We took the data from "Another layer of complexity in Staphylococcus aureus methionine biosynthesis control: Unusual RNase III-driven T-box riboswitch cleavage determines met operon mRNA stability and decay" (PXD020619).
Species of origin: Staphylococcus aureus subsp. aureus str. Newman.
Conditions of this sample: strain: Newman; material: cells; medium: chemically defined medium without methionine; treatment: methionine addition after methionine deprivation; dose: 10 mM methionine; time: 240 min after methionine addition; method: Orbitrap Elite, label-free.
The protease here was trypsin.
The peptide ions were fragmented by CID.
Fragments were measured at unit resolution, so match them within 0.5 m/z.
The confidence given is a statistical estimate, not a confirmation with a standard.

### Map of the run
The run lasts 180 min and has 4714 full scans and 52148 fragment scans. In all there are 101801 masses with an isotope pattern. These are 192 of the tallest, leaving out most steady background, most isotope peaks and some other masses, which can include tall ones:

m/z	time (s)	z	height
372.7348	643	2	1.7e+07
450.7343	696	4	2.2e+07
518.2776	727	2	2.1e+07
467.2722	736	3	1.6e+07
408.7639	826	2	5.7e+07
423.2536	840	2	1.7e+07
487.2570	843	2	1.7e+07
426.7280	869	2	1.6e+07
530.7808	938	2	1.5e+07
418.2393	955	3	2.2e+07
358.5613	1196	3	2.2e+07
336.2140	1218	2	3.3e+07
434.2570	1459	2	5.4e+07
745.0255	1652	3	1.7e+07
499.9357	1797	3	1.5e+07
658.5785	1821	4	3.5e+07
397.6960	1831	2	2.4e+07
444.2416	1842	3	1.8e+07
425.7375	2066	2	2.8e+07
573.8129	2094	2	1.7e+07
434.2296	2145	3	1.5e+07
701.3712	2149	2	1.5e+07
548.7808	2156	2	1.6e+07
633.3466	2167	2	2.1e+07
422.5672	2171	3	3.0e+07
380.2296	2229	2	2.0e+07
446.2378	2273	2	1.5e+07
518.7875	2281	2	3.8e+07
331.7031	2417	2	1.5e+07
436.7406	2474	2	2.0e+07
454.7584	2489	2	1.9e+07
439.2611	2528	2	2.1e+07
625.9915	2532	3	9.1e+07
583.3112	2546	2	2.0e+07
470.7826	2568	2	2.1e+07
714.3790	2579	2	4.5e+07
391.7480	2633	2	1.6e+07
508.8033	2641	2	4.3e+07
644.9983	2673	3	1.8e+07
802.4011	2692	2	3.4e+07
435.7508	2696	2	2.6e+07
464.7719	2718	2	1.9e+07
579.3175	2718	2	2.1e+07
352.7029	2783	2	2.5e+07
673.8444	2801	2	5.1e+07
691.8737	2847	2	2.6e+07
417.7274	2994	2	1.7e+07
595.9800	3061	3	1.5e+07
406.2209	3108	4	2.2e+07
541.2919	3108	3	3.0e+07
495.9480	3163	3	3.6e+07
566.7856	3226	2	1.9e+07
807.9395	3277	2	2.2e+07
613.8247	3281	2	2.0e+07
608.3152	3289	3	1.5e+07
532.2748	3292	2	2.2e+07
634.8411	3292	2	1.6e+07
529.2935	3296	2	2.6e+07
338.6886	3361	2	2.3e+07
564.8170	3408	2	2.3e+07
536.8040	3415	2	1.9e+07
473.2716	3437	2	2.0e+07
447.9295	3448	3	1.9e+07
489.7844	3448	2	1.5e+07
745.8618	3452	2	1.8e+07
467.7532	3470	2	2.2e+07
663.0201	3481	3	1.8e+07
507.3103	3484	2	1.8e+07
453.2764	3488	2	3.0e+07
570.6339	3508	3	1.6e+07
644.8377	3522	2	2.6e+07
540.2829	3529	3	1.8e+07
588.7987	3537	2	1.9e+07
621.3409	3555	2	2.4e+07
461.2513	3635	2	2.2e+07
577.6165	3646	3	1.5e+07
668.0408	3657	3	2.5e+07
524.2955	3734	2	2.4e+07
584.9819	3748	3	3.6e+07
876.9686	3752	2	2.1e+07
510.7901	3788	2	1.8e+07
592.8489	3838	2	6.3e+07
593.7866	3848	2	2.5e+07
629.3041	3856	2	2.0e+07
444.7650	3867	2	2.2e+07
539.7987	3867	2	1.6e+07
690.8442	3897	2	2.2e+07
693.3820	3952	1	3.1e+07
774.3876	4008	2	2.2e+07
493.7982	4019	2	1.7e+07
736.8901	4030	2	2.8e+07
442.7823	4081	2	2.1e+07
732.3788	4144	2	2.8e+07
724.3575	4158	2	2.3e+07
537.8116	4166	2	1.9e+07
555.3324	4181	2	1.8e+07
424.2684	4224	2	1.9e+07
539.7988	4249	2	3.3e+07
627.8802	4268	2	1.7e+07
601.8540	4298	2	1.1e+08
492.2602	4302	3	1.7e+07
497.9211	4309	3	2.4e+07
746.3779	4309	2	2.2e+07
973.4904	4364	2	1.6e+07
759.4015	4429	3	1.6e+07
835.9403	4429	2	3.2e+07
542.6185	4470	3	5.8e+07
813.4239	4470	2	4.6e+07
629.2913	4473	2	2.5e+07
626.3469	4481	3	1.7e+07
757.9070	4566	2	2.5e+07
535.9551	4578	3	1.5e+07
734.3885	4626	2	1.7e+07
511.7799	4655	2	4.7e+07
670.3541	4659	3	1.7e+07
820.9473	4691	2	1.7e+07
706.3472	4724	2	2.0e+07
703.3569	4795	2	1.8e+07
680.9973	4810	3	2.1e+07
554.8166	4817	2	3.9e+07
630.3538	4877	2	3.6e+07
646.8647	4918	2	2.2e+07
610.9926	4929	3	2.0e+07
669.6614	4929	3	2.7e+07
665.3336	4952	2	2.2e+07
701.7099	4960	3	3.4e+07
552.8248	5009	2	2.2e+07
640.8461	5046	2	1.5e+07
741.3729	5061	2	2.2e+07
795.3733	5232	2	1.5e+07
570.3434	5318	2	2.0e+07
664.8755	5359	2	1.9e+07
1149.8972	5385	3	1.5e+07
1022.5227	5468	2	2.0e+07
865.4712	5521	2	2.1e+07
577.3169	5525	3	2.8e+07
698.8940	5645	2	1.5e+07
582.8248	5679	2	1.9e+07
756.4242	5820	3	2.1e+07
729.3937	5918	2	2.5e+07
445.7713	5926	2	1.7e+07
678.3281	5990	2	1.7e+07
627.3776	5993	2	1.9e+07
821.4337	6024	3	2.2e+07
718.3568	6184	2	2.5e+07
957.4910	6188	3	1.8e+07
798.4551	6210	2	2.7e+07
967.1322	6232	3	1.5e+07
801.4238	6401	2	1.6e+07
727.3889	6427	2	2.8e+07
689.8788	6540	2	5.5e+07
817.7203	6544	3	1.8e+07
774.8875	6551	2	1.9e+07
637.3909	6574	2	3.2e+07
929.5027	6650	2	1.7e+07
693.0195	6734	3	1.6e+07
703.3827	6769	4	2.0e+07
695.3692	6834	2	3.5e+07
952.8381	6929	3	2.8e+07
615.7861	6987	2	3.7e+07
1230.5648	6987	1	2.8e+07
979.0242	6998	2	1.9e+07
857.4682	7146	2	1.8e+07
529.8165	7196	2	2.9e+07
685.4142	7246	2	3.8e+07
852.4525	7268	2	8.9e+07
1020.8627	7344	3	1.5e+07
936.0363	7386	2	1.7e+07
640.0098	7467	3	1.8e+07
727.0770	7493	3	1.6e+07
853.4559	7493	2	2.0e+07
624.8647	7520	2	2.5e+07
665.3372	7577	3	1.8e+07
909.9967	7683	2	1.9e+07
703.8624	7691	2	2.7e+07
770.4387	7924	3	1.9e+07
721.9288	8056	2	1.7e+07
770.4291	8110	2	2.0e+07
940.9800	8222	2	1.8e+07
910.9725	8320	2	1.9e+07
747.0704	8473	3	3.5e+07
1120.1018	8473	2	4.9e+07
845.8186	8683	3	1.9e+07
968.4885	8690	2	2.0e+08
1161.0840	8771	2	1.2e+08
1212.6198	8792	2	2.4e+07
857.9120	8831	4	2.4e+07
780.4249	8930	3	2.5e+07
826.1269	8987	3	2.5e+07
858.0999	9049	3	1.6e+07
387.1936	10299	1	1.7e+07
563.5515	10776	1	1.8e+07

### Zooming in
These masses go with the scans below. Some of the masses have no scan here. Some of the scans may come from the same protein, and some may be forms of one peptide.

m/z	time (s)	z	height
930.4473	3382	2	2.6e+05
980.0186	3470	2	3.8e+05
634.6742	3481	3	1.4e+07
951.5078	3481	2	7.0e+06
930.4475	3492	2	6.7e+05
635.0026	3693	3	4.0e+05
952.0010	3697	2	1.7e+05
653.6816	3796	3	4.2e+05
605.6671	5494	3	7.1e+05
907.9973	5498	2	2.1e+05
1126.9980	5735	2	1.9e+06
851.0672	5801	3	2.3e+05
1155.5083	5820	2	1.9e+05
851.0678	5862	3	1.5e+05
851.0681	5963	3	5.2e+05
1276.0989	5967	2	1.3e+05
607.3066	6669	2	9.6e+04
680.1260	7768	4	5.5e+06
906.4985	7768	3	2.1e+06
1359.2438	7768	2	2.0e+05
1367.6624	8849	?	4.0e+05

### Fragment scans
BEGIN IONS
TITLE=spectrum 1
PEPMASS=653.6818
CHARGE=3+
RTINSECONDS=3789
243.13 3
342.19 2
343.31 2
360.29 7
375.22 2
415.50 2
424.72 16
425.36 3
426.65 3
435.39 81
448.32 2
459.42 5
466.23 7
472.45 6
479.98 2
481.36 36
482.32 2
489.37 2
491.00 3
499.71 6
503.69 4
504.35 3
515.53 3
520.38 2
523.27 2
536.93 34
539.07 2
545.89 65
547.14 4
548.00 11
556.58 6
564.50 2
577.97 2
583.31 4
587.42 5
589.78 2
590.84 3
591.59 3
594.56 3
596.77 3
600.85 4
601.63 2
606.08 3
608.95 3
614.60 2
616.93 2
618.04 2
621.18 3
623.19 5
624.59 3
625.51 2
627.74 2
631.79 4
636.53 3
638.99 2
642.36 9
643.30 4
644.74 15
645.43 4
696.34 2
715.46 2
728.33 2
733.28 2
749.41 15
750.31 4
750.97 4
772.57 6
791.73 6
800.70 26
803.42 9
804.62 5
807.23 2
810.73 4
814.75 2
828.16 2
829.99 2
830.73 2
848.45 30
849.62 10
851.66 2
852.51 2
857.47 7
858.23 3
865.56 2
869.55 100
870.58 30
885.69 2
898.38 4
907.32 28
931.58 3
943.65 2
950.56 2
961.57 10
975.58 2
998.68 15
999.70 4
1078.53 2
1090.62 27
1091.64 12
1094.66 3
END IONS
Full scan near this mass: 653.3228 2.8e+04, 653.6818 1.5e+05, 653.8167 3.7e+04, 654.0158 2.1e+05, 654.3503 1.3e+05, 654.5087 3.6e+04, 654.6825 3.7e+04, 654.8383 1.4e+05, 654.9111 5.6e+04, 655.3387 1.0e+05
Proposed sequence: [Carbamidomethyl]-HIGTPGEVLEPGQQVNVK
How sure: low, 45%
Alternative assignments: H[Carbamidomethyl]IGTPGEVLEPGQQVNVK - very low, 25%; another sequence or form - very low, 30%
The fragments leave the site open.
Fragment annotation under the best match: 869.55 y8, 435.39 y8(2+), 545.89 b10(2+), 481.36 b9(2+), 536.93 b10-18(2+), 870.58 y8 isotope, 848.45 b8, 907.32 b17(2+), 1090.62 b10, 800.70 b15(2+), 424.72 b8(2+), 998.68 y9, 749.41 b7, 1091.64 b10 isotope, 849.62 b8 isotope, 961.57 b9, 857.47 b16(2+), 466.23 b4, 360.29 y3, 772.57 y7, 587.42 y5, 459.42 y4, 750.31 b7 isotope, 750.97 b14(2+), 999.70 y9 isotope, 715.46 y6, 852.51 y8-17

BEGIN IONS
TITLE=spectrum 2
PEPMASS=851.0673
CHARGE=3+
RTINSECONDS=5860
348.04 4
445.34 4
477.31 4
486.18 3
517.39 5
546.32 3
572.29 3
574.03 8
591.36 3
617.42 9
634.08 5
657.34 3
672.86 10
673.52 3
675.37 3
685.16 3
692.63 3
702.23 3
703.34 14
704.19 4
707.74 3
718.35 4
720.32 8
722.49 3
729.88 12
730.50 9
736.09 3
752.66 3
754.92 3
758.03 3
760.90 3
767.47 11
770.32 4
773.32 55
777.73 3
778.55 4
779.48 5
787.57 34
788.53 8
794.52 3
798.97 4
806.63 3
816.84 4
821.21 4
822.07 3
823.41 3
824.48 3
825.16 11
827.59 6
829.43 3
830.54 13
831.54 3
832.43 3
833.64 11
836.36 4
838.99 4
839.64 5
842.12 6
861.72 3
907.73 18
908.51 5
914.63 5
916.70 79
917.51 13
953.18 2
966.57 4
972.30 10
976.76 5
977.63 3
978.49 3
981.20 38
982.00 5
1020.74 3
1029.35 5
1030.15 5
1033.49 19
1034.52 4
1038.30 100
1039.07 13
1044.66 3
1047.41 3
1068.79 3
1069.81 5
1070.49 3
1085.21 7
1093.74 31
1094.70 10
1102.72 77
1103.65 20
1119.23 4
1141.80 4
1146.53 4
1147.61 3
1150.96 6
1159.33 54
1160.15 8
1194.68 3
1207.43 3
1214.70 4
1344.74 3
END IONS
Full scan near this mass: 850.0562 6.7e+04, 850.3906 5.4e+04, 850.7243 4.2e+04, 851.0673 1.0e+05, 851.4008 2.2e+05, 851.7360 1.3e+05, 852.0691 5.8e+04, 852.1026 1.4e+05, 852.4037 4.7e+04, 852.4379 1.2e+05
Proposed sequence: AYLENEEEDNPTIGDMIGDK[Carbamidomethyl]LK
How sure: low, 55%
Alternative assignments: AYLENEEEDNPTIGDMIGD[Carbamidomethyl]KLK - very low, 10%; AYLENEEEDNPTIGDMIGDKLK[Carbamidomethyl] - very low, 5%; another sequence or form - very low, 30%
The fragments leave the site open.
Fragment annotation under the best match: 1038.30 y18(2+), 916.70 y16(2+), 1102.72 y19(2+), 773.32 y20(3+), 1159.33 y20(2+), 981.20 y17(2+), 787.57 y14(2+), 1093.74 y19-18(2+) or b9, 1033.49 y9, 907.73 y16-18(2+), 703.34 b12(2+) or b6-17, 729.88 y13(2+), 672.86 y12(2+), 617.42 y5, 730.50 y6, 574.03 y10(2+), 720.32 b6, 477.31 b4, 1034.52 y9 isotope, 445.34 y3, 1207.43 b10, 1344.74 y12, 591.36 b5

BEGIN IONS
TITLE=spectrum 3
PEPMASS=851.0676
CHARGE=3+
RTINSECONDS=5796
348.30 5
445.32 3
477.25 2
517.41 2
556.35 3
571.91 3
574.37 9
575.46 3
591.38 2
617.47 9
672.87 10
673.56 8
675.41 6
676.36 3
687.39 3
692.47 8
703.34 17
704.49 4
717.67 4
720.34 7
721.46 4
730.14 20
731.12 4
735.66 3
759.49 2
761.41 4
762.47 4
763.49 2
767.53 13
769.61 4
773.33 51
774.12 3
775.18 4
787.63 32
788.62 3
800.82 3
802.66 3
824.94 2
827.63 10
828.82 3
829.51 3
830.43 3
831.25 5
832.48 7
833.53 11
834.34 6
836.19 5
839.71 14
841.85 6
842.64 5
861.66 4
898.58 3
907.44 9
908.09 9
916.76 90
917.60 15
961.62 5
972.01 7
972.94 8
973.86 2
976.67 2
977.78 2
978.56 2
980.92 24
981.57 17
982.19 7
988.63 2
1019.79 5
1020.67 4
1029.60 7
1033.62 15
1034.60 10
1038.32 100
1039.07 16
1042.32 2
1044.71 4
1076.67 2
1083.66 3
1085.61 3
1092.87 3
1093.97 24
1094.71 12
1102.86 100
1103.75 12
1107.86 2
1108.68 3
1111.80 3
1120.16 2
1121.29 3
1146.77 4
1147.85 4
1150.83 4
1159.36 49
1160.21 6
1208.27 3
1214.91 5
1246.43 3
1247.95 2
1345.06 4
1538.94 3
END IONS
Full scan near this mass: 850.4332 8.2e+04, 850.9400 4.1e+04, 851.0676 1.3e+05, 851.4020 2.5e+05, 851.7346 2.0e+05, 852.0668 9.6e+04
Proposed sequence: AYLENEEEDNPTIGDMIGDK[Carbamidomethyl]LK
How sure: low, 40%
Alternative assignments: AYLENEEEDNPTIGDM[Carbamidomethyl]IGDKLK - very low, 20%; AYLENEEEDNPTIGDMIGD[Carbamidomethyl]KLK - very low, 5%; another sequence or form - very low, 35%
The fragments leave the site open.
Fragment annotation under the best match: 1102.86 y19(2+), 1038.32 y18(2+), 916.76 y16(2+), 773.33 y20(3+), 1159.36 y20(2+), 787.63 y14(2+), 980.92 y17(2+), 1093.97 y19-18(2+) or y19-17(2+), 730.14 y13(2+), 703.34 b12(2+) or b6-17, 1033.62 y9, 672.87 y12(2+), 827.63 y21(3+), 1034.60 y9 isotope, 617.47 y5, 907.44 y16-18(2+), 692.47 y18(3+) or a6, 720.34 b6, 348.30 b3, 861.66 y7, 445.32 y3, 978.56 b8, 976.67 y8, 477.25 b4, 591.38 b5

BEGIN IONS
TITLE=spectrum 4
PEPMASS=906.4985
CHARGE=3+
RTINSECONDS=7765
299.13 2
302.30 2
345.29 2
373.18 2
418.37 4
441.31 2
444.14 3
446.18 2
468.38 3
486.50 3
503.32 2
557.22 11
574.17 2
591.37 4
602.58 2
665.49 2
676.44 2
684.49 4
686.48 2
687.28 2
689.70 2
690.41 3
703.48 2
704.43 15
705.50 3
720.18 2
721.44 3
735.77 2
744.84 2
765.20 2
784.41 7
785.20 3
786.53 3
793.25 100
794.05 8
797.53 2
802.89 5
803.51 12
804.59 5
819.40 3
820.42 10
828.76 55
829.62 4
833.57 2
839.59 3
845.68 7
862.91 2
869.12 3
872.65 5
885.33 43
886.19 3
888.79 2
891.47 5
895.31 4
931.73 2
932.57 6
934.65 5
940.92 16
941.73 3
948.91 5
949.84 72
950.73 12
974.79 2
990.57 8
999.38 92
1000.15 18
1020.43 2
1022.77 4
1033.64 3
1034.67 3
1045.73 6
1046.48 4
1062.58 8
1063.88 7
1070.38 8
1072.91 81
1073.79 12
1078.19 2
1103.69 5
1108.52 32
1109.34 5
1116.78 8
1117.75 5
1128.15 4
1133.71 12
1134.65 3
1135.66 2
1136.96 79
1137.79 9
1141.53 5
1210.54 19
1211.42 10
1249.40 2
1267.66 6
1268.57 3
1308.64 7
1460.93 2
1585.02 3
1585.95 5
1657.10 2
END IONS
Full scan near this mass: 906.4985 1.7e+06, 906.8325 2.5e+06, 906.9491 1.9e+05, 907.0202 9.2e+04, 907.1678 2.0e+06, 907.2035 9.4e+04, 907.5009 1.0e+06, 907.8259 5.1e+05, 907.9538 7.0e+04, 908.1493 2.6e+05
Proposed sequence: LANFGAFVEIAPGVQGLVHISEIAHK
How sure: high, 99%
Alternative assignments: n/a
Fragment annotation: 793.25 y15(2+), 999.38 y19(2+), 1072.91 y20(2+), 1136.96 y22(2+), 949.84 y18(2+), 828.76 y16(2+), 885.33 y17(2+), 1108.52 y21(2+), 1210.54 y23(2+), 940.92 y18-18(2+) or y18-17(2+), 704.43 b7-17, 803.51 b8-17, 1133.71 b11, 557.22 b6-17, 820.42 b8, 1062.58 b10, 932.57 b9-17, 804.59 b8-17 isotope, 934.65 y8, 684.49 y6, 1134.65 b11 isotope, 786.53 b16(2+), 721.44 b7, 1585.02 y15, 1033.64 y9, 468.38 y4, 705.50 b7-17 isotope, 703.48 b7-18, 503.32 b5

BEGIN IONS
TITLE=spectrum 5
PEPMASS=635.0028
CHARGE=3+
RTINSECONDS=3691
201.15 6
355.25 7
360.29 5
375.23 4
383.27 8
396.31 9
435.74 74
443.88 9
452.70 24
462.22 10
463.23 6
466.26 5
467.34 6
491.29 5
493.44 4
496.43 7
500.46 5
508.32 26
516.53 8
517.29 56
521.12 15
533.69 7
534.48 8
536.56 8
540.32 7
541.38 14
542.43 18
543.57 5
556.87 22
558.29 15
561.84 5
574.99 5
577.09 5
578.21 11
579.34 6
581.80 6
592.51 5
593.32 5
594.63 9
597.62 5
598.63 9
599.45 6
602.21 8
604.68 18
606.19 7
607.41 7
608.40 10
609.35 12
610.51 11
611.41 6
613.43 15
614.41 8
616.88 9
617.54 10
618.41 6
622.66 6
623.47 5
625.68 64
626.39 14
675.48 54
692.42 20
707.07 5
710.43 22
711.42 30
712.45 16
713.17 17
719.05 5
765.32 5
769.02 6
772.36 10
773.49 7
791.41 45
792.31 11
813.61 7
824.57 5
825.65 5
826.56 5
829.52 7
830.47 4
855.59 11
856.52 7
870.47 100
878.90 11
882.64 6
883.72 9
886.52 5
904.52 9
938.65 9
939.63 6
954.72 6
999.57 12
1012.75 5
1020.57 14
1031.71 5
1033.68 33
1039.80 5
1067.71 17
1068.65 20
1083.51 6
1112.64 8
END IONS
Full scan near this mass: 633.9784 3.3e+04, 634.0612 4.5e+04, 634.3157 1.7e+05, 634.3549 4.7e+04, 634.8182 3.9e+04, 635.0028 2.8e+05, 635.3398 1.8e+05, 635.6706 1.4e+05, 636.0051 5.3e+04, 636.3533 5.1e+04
Proposed sequence: HIGTPGEVLEPGQQ[Deamidated]VNVK
How sure: low, 50%
Alternative assignments: HIGTPGEVLEPGQ[Deamidated]QVNVK - low, 40%; HIGTPGEVLEPGQQVN[Deamidated]VK - very low, 5%
The fragments leave the site open.
Fragment annotation under the best match: 870.47 y8, 435.74 y8(2+), 517.29 b10(2+), 791.41 b8, 1033.68 b10, 508.32 b10-18(2+), 452.70 b9(2+), 556.87 y10(2+) or b11-18(2+), 692.42 b7, 999.57 y9, 792.31 b8 isotope, 878.90 b17(2+), 772.36 b15(2+), 883.72 y17(2+), 594.63 b12(2+), 904.52 b9, 443.88 b9-18(2+), 396.31 b8(2+), 829.52 b16(2+), 500.46 y9(2+), 360.29 y3

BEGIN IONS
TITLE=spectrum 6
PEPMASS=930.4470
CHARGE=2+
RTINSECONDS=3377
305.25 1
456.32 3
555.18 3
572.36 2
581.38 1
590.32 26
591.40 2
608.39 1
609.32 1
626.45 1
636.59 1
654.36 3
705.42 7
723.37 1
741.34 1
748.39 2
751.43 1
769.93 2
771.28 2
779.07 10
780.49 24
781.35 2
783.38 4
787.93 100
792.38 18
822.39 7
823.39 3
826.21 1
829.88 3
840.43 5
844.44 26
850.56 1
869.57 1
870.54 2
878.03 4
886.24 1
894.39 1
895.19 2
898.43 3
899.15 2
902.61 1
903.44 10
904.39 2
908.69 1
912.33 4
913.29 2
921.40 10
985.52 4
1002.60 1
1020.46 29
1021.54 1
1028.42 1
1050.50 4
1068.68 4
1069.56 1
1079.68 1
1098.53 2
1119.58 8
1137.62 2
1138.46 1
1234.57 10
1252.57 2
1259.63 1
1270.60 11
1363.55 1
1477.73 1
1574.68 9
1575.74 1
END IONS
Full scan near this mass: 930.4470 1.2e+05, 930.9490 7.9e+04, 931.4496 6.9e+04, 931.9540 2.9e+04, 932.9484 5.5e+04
Proposed sequence: no confident match

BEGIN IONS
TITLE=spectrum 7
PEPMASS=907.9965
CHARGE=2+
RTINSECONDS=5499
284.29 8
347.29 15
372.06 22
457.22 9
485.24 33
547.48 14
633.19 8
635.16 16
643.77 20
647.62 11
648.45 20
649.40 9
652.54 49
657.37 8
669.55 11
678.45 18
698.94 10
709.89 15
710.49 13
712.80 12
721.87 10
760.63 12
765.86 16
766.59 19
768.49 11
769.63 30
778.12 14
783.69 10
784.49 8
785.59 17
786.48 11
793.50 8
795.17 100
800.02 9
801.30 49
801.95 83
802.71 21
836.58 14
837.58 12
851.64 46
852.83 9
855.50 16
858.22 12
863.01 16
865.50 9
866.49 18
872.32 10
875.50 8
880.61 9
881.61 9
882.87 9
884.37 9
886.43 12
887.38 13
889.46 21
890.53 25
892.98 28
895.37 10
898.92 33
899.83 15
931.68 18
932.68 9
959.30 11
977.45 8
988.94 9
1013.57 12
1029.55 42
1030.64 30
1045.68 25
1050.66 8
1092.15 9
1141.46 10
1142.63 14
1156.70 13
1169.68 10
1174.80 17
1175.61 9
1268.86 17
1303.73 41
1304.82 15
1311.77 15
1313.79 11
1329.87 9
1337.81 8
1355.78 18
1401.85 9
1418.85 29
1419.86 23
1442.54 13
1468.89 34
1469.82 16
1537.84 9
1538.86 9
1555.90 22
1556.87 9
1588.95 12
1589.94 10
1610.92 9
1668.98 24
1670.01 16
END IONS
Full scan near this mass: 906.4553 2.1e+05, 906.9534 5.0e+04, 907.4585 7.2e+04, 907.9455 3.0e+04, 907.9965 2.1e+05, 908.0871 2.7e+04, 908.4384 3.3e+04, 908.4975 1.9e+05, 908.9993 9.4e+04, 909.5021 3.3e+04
Proposed sequence: ILGIDEENERVSLSIK
How sure: high, 99%
Alternative assignments: n/a
Fragment annotation: 795.17 y14(2+), 652.54 y11(2+), 851.64 y15(2+), 1303.73 y11, 1468.89 b13, 898.92 prec-18(2+), 1418.85 y12, 1045.68 y9, 1668.98 b15, 1419.86 y12 isotope, 1555.90 b14, 766.59 y13(2+), 931.68 y8, 866.49 b8-18, 1355.78 b12, 785.59 y7-17, 1268.86 b11, 1174.80 y10, 1469.82 b13 isotope, 1670.01 b15 isotope, 1304.82 y11 isotope, 347.29 y3, 547.48 y5, 1156.70 y10-18, 1588.95 y14, 1013.57 b9, 786.48 y7-17 isotope, 1169.68 b10, 1589.94 y14 isotope, 1537.84 b14-18, 1556.87 b14 isotope, 1175.61 y10 isotope, 932.68 y8 isotope, 1337.81 b12-18, 284.29 b3

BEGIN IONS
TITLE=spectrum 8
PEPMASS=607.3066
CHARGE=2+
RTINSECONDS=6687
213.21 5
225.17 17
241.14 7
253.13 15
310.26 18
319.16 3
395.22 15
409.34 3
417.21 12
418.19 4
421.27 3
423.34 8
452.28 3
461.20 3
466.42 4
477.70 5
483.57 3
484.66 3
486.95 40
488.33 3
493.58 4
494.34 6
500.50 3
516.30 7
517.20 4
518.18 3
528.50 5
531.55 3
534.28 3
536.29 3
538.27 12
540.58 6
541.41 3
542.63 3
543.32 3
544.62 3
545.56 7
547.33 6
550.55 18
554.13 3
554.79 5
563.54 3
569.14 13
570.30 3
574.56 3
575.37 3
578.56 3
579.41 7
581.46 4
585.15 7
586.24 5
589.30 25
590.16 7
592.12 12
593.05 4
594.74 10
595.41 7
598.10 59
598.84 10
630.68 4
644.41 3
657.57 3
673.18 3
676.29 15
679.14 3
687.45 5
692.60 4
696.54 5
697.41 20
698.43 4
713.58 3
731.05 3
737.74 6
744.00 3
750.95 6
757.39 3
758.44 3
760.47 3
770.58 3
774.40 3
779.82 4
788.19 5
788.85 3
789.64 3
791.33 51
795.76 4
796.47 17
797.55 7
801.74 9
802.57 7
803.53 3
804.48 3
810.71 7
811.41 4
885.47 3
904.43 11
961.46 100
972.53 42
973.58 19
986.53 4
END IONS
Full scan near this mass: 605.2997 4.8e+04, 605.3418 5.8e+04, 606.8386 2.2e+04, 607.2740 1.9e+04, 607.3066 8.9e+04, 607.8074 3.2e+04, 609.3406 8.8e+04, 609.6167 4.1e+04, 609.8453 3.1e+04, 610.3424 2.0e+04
Proposed sequence: [Delta:H(2)C(2)]-ILGIDEENER
How sure: fairly high, 85%
Alternative assignments: another sequence or form - very low, 15%
Fragment annotation: 961.46 y8, 598.10 prec-18(2+), 791.33 y6, 310.26 b3, 225.17 a2, 796.47 b7, 253.13 b2, 676.29 y5, 538.27 b5, 904.43 y7, 423.34 b4, 797.55 b7 isotope, 547.33 y4, 418.19 y3

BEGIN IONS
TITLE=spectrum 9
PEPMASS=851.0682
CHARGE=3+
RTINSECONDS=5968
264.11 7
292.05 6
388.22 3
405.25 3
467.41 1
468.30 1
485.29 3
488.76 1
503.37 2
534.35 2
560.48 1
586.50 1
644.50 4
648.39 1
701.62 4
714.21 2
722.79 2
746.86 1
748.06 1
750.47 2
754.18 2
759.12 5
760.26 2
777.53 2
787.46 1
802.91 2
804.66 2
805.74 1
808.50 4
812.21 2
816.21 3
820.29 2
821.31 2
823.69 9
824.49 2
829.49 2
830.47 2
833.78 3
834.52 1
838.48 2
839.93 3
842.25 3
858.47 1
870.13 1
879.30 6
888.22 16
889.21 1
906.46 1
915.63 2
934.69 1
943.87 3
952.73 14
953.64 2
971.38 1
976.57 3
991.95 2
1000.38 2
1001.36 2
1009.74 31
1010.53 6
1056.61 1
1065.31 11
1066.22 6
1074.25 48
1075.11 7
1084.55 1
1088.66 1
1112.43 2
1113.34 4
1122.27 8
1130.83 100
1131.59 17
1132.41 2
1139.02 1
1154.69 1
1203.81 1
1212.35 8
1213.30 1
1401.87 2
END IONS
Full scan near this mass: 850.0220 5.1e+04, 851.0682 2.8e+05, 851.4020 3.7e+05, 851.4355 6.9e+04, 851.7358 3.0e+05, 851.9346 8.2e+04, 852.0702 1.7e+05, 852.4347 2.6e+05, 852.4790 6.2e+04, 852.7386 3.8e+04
Proposed sequence: [Carbamidomethyl]-AYLENEEEDNPTIGDMIGDKLK
How sure: fairly high, 85%
Alternative assignments: another sequence or form - very low, 15%
Fragment annotation: 1130.83 y20(2+), 1074.25 y19(2+), 1009.74 y18(2+), 888.22 y16(2+), 952.73 y17(2+), 1065.31 y19-18(2+) or y19-17(2+), 823.69 y15(2+), 1212.35 y21(2+), 264.11 a2, 292.05 b2, 759.12 y14(2+), 644.50 y12(2+), 701.62 y13(2+), 485.29 y4-18, 976.57 y9, 388.22 y3, 405.25 b3, 777.53 b6

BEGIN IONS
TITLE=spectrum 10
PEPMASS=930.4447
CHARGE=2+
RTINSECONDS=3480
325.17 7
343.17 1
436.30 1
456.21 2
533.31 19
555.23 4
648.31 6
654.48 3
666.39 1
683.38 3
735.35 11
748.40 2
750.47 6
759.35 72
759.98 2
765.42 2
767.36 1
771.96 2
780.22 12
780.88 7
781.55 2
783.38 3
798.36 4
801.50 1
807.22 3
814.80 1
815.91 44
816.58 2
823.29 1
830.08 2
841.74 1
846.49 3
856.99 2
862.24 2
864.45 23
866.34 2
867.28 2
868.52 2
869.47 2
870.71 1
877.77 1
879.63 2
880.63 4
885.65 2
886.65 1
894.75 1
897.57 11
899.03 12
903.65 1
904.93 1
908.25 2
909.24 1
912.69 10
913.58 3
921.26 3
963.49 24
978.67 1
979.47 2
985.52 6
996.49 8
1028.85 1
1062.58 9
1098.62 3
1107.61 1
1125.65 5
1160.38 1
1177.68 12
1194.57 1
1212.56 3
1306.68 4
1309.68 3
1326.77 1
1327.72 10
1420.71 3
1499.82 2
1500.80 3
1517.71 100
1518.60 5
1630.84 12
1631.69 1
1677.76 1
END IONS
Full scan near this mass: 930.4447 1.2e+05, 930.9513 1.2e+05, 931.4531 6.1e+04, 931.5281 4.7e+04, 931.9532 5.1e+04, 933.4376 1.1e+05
Proposed sequence: [Carbamidomethyl]-ATLPNEDVVESDPSTTK
How sure: low, 45%
Alternative assignments: another sequence or form - low, 55%
Fragment annotation: 1517.71 y14, 759.35 y14(2+), 815.91 y15(2+), 963.49 y9, 864.45 y8, 533.31 y5, 1630.84 y15, 1177.68 y11, 897.57 b8, 735.35 y7, 1327.72 b12, 1062.58 y10, 996.49 b9, 325.17 b3-18, 750.47 y14-18(2+), 648.31 y6, 1125.65 b10, 1518.60 y14 isotope, 798.36 b7, 1306.68 y12, 1500.80 y14-17, 1212.56 b11, 1309.68 b12-18, 846.49 y8-18, 683.38 b6, 1420.71 y13, 1499.82 y14-18, 979.47 b9-17, 1631.69 y15 isotope, 436.30 y4

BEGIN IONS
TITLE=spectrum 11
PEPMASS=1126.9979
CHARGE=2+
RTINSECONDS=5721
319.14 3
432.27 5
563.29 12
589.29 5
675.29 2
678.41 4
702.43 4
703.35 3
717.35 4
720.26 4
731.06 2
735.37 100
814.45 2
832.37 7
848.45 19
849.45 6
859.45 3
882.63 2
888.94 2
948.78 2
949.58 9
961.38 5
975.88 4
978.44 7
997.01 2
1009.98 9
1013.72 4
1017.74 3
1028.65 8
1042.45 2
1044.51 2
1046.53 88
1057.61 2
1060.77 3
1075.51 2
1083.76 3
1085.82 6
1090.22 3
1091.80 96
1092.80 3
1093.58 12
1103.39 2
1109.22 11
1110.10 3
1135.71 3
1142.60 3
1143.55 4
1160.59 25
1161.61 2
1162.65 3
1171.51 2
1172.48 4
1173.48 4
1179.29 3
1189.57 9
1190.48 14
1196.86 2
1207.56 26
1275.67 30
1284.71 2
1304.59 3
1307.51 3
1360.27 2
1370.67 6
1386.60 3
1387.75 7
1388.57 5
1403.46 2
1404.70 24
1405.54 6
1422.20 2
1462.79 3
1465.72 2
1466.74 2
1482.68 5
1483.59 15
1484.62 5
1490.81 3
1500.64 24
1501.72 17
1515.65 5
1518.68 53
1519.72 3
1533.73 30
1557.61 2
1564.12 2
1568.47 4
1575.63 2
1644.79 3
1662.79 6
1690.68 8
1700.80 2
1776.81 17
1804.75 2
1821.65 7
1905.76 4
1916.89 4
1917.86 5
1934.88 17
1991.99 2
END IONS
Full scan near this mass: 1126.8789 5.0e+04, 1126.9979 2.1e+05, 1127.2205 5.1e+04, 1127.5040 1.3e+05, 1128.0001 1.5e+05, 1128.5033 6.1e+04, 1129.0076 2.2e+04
Proposed sequence: AYLENEEEDNPTIGDMIGDK
How sure: high, 99%
Alternative assignments: n/a
Fragment annotation: 735.37 y7, 1091.80 y19(2+), 1046.53 y10, 1518.68 b13, 1533.73 y14, 1275.67 y12, 1207.56 b10, 1160.59 y11, 1404.70 y13, 1500.64 b13-18, 848.45 y8, 1776.81 y16, 1934.88 b17, 1190.48 b10-17, 563.29 y5, 1093.58 b9, 949.58 y9, 1009.98 y18(2+), 1189.57 b10-18, 1690.68 b15, 978.44 b8, 1821.65 b16, 832.37 b7-17, 1515.65 y14-18, 432.27 y4, 961.38 b8-17, 717.35 y7-18, 1916.89 b17-18, 678.41 y6, 1143.55 y11-17, 720.26 b6, 1905.76 y17, 702.43 b6-18, 1519.72 b13 isotope, 1386.60 y13-18, 319.14 y3, 1644.79 y15-18, 1142.60 y11-18, 1304.59 b11, 888.94 y16(2+), 1075.51 b9-18, 1161.61 y11 isotope, 1804.75 b16-17, 1575.63 b14, 1991.99 b18

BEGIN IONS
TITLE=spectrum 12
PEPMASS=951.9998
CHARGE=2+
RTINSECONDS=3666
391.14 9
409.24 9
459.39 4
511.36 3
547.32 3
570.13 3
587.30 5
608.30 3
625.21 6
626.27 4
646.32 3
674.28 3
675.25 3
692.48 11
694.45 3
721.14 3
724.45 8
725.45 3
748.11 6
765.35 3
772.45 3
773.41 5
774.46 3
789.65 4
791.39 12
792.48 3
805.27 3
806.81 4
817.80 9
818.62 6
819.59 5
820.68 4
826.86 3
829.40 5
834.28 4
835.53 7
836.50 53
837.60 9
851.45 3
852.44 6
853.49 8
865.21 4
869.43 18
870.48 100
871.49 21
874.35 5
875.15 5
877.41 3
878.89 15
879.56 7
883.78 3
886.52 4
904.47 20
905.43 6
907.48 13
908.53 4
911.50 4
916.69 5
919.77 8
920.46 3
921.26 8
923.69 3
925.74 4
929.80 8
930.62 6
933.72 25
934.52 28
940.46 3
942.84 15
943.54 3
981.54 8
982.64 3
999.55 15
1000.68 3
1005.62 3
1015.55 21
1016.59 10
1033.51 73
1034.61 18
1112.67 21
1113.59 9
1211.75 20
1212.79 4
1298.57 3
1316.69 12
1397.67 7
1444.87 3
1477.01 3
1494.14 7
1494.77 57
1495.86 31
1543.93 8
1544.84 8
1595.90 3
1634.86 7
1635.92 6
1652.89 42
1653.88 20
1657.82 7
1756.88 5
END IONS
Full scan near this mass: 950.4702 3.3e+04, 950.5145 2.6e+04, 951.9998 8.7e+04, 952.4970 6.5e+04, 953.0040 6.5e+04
Proposed sequence: HIGTPGEVLEPGQ[Deamidated]QVNVK
How sure: fairly high, 95%
Alternative assignments: n/a
Fragment annotation: 870.48 y8, 1033.51 b10, 1494.77 y14, 1652.89 y16, 1495.86 y14 isotope, 871.49 y8 isotope, 1112.67 y10, 1015.55 b10-18, 1653.88 y16 isotope, 1211.75 y11, 904.47 b9, 1034.61 b10 isotope, 999.55 y9, 942.84 prec-18(2+), 878.89 b17(2+), 1316.69 b13, 791.39 b8, 692.48 b7, 1016.59 b10-18 isotope, 391.14 b4-18, 409.24 b4, 1113.59 y10 isotope, 1543.93 b15, 1544.84 b15 isotope, 853.49 y8-17, 981.54 y9-18, 1397.67 y13, 1634.86 y16-18, 1657.82 b16, 905.43 b9 isotope, 852.44 y8-18, 1756.88 b17, 587.30 y5, 886.52 b9-18, 1212.79 y11 isotope, 459.39 y4, 674.28 b7-18, 1298.57 b13-18, 1000.68 y9 isotope, 1005.62 a10, 792.48 b8 isotope, 1595.90 y15, 982.64 y9-18 isotope, 1444.87 b14

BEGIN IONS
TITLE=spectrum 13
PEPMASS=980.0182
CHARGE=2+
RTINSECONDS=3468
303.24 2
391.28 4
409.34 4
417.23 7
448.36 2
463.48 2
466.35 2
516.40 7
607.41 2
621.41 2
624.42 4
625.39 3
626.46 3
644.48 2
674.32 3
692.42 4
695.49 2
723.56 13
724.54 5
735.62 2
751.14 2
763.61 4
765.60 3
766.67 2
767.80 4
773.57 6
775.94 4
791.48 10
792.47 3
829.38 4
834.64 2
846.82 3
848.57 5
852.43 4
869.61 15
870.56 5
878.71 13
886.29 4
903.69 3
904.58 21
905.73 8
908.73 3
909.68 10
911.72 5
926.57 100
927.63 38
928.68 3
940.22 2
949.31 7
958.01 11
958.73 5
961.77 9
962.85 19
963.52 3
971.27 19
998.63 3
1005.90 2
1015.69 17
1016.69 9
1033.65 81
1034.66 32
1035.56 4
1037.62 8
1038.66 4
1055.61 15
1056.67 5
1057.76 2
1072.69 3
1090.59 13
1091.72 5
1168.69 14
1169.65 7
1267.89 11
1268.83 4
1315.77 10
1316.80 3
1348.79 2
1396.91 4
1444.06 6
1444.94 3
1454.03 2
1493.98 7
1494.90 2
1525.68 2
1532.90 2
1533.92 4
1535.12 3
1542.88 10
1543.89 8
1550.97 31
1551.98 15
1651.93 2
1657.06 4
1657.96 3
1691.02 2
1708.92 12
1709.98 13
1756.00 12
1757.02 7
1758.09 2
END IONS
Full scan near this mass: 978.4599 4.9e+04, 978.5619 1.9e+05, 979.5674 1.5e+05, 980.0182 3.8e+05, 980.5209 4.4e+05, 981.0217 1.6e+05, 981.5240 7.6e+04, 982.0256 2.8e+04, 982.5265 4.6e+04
Proposed sequence: no peptide assigned

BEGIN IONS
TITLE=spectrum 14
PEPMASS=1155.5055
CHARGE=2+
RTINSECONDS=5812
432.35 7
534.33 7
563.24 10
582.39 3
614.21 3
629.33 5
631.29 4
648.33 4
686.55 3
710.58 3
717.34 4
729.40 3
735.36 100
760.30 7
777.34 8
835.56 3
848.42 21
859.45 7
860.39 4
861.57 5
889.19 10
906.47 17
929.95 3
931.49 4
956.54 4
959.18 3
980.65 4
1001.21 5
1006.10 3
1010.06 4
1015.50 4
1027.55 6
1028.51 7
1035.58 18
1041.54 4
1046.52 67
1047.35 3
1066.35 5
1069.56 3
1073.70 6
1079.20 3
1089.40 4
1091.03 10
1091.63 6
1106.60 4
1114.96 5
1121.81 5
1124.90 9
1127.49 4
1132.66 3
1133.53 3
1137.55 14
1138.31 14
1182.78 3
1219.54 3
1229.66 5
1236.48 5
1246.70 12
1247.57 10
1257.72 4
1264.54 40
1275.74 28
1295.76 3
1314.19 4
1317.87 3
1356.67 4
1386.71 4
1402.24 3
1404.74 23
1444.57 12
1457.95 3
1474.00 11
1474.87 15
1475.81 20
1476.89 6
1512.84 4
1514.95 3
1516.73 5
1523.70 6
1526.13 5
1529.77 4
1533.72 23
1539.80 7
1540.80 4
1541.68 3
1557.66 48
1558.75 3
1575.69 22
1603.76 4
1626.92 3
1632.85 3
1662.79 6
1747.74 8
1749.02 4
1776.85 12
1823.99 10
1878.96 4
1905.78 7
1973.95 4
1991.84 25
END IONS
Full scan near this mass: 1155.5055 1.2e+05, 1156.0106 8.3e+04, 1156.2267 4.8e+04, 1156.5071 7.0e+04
Against scan 11, this peptide measures about 57.02 Da heavier. Recurring here: scan 11's y10, y12, y13, y14, y16, y17, y18(2+) and y19(2+). Shifted by that mass: scan 11's b6 to 777.34, b8 to 1035.58, b10 to 1264.54, b13 to 1575.69, b14 to 1632.85.
Proposed sequence: [Carbamidomethyl]-AYLENEEEDNPTIGDMIGDK
How sure: fairly high, 85%
Alternative assignments: another sequence or form - very low, 15%
Fragment annotation: 735.36 y7, 1046.52 y10, 1557.66 b13-18, 1264.54 b10, 1275.74 y12, 1991.84 b17, 1533.72 y14, 1404.74 y13, 1575.69 b13, 848.42 y8, 1035.58 b8, 906.47 b7, 1246.70 b10-18, 1776.85 y16, 1444.57 b12-18, 889.19 y16(2+) or b7-17, 563.24 y5, 777.34 b6, 1747.74 b15, 534.33 b4, 1905.78 y17, 760.30 b6-17, 432.35 y4, 1028.51 y10-18, 1662.79 y15, 1091.63 y19(2+), 1516.73 y14-17, 1973.95 b17-18, 1386.71 y13-18, 648.33 b5, 631.29 b5-17, 1010.06 y18(2+), 931.49 y9-18, 1878.96 b16, 1257.72 y12-18, 717.34 y7-18, 1133.53 b9-17, 1047.35 y10 isotope, 1632.85 b14

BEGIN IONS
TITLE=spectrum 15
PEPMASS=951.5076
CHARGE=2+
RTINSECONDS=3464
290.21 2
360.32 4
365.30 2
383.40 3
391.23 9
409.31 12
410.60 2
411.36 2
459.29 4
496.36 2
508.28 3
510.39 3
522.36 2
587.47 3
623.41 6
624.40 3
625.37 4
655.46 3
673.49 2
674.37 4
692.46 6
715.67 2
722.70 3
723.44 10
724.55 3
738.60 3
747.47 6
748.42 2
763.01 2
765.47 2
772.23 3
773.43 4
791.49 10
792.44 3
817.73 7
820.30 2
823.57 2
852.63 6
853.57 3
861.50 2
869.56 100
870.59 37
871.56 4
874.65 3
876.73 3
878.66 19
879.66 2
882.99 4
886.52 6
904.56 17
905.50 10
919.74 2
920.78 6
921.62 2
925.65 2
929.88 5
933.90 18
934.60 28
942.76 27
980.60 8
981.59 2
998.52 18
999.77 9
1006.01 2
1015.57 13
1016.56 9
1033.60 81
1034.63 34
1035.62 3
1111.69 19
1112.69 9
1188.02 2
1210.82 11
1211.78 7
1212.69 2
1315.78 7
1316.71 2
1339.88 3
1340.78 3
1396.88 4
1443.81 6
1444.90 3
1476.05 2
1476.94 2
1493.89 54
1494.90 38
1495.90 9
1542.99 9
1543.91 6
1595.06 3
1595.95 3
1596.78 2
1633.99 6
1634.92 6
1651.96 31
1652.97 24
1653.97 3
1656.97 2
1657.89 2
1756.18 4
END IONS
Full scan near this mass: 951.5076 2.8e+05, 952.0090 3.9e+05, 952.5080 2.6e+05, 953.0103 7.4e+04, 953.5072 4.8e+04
Relative to scan 12, this peptide measures about 0.98 Da lighter. The peaks in common include that scan's b4, b7, b8, b9, b10, b17(2+), y4 and y5.
Proposed sequence: HIGTPGEVLEPGQQVNVK
How sure: high, 99%
Alternative assignments: n/a
Fragment annotation: 869.56 y8, 1033.60 b10, 1493.89 y14, 1494.90 y14 isotope, 870.59 y8 isotope, 1034.63 b10 isotope, 1651.96 y16, 942.76 prec-18(2+), 1652.97 y16 isotope, 878.66 b17(2+), 1111.69 y10, 998.52 y9, 904.56 b9, 1015.57 b10-18, 409.31 b4, 1210.82 y11, 791.49 b8, 905.50 b9 isotope, 1016.56 b10-18 isotope, 1542.99 b15, 391.23 b4-18, 980.60 y9-18, 1315.78 b13, 1211.78 y11 isotope, 852.63 y8-17, 1634.92 y16-17, 886.52 b9-18, 747.47 y14(2+), 1543.91 b15 isotope, 692.46 b7, 1443.81 b14, 1633.99 y16-18, 674.37 b7-18, 773.43 b8-18, 1396.88 y13, 459.29 y4, 360.32 y3, 792.44 b8 isotope, 587.47 y5, 1595.06 y15, 853.57 y8-17 isotope, 1595.95 y15 isotope, 1339.88 y12, 1444.90 b14 isotope, 1656.97 b16, 1316.71 b13 isotope, 290.21 b3-18, 1657.89 b16 isotope

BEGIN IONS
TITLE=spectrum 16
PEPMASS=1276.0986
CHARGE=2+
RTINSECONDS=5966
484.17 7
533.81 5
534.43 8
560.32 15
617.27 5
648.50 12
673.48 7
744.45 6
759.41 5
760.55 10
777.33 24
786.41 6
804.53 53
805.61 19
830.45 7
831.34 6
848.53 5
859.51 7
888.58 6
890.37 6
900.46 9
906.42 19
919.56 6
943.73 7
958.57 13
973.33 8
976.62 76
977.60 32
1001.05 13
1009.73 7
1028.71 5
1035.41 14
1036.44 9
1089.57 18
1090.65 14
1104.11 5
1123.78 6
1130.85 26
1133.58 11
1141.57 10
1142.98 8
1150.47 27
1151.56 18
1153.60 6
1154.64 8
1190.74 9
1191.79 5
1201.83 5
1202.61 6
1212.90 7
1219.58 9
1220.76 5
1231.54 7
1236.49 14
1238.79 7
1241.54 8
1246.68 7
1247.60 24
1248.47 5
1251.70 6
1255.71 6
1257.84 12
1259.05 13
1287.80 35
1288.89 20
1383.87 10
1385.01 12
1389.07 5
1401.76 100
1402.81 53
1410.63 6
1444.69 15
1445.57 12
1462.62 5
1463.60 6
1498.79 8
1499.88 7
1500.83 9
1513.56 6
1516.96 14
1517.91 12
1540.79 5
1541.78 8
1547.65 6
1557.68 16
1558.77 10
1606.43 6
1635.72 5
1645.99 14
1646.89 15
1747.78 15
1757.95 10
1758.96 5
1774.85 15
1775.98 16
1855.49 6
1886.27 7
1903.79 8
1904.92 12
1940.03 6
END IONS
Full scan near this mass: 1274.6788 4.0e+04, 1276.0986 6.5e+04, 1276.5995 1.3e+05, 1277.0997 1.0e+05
Same neutral mass as scan 9, in a different charge state and at about the same time. Shared peaks include that scan's b6, y9, y18(2+) and y20(2+).
Proposed sequence: [Carbamidomethyl]-AYLENEEEDNPTIGDMIGDKLK
How sure: medium, 70%
Alternative assignments: another sequence or form - very low, 30%
Fragment annotation: 1401.76 y13, 976.62 y9, 804.53 y7, 1402.81 y13 isotope, 1287.80 y12, 977.60 y9 isotope, 1150.47 b9, 1130.85 y20(2+), 1247.60 b10-17, 777.33 b6, 1288.89 y12 isotope, 805.61 y7 isotope, 906.42 b7, 1089.57 y10, 1151.56 b9 isotope, 1557.68 b13-18, 1775.98 y16 isotope, 1774.85 y16, 560.32 y5, 1444.69 b12-18, 1747.78 b15, 1646.89 y15 isotope, 1090.65 y10 isotope, 1645.99 y15, 1236.49 a10, 1035.41 b8, 958.57 y9-18, 1133.58 b9-17, 1558.77 b13-18 isotope, 1190.74 y11, 1036.44 b8 isotope, 1903.79 y17, 1498.79 y14-18, 534.43 b4, 673.48 y6, 1009.73 y18(2+), 1499.88 y14-18 isotope, 919.56 y8, 786.41 y7-18, 1463.60 b12 isotope, 759.41 b6-18, 1248.47 b10-17 isotope, 1462.62 b12, 1191.79 y11 isotope

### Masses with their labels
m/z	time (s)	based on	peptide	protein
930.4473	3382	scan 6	not assigned	-
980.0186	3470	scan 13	not assigned	-
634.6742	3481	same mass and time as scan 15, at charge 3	HIGTPGEVLEPGQQVNVK	rpsA
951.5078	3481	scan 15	HIGTPGEVLEPGQQVNVK	rpsA
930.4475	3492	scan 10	[Carbamidomethyl]-ATLPNEDVVESDPSTTK (only a guess)	rpsA, if the peptide is right
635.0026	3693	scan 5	HIGTPGEVLEPGQQ[Deamidated]VNVK (site uncertain)	rpsA
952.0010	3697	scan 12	HIGTPGEVLEPGQ[Deamidated]QVNVK	rpsA
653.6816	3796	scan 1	[Carbamidomethyl]-HIGTPGEVLEPGQQVNVK (only a guess)	rpsA, if the peptide is right
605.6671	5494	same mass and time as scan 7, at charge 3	ILGIDEENERVSLSIK	rpsA
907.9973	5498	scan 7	ILGIDEENERVSLSIK	rpsA
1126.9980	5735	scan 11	AYLENEEEDNPTIGDMIGDK	rpsA
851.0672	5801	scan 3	AYLENEEEDNPTIGDMIGDK[Carbamidomethyl]LK (only a guess)	rpsA, if the peptide is right
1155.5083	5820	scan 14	[Carbamidomethyl]-AYLENEEEDNPTIGDMIGDK	rpsA
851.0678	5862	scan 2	AYLENEEEDNPTIGDMIGDK[Carbamidomethyl]LK (uncertain)	rpsA, if the peptide is right
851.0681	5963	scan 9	[Carbamidomethyl]-AYLENEEEDNPTIGDMIGDKLK	rpsA
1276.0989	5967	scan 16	[Carbamidomethyl]-AYLENEEEDNPTIGDMIGDKLK (uncertain)	rpsA, if the peptide is right
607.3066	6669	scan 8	[Delta:H(2)C(2)]-ILGIDEENER	rpsA
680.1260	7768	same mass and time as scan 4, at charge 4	LANFGAFVEIAPGVQGLVHISEIAHK	rpsA
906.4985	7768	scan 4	LANFGAFVEIAPGVQGLVHISEIAHK	rpsA
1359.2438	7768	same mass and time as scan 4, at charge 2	LANFGAFVEIAPGVQGLVHISEIAHK	rpsA
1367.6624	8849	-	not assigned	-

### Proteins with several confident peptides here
- Scans 4, 5, 7, 8, 9, 11, 12, 14 and 15: 6 peptides of Small ribosomal subunit protein bS1 (rpsA, Q99U14). These scans cover residues 289-348 and 366-387 of its 391 residues. Scans 1, 2, 3, 10 and 16 may belong here too.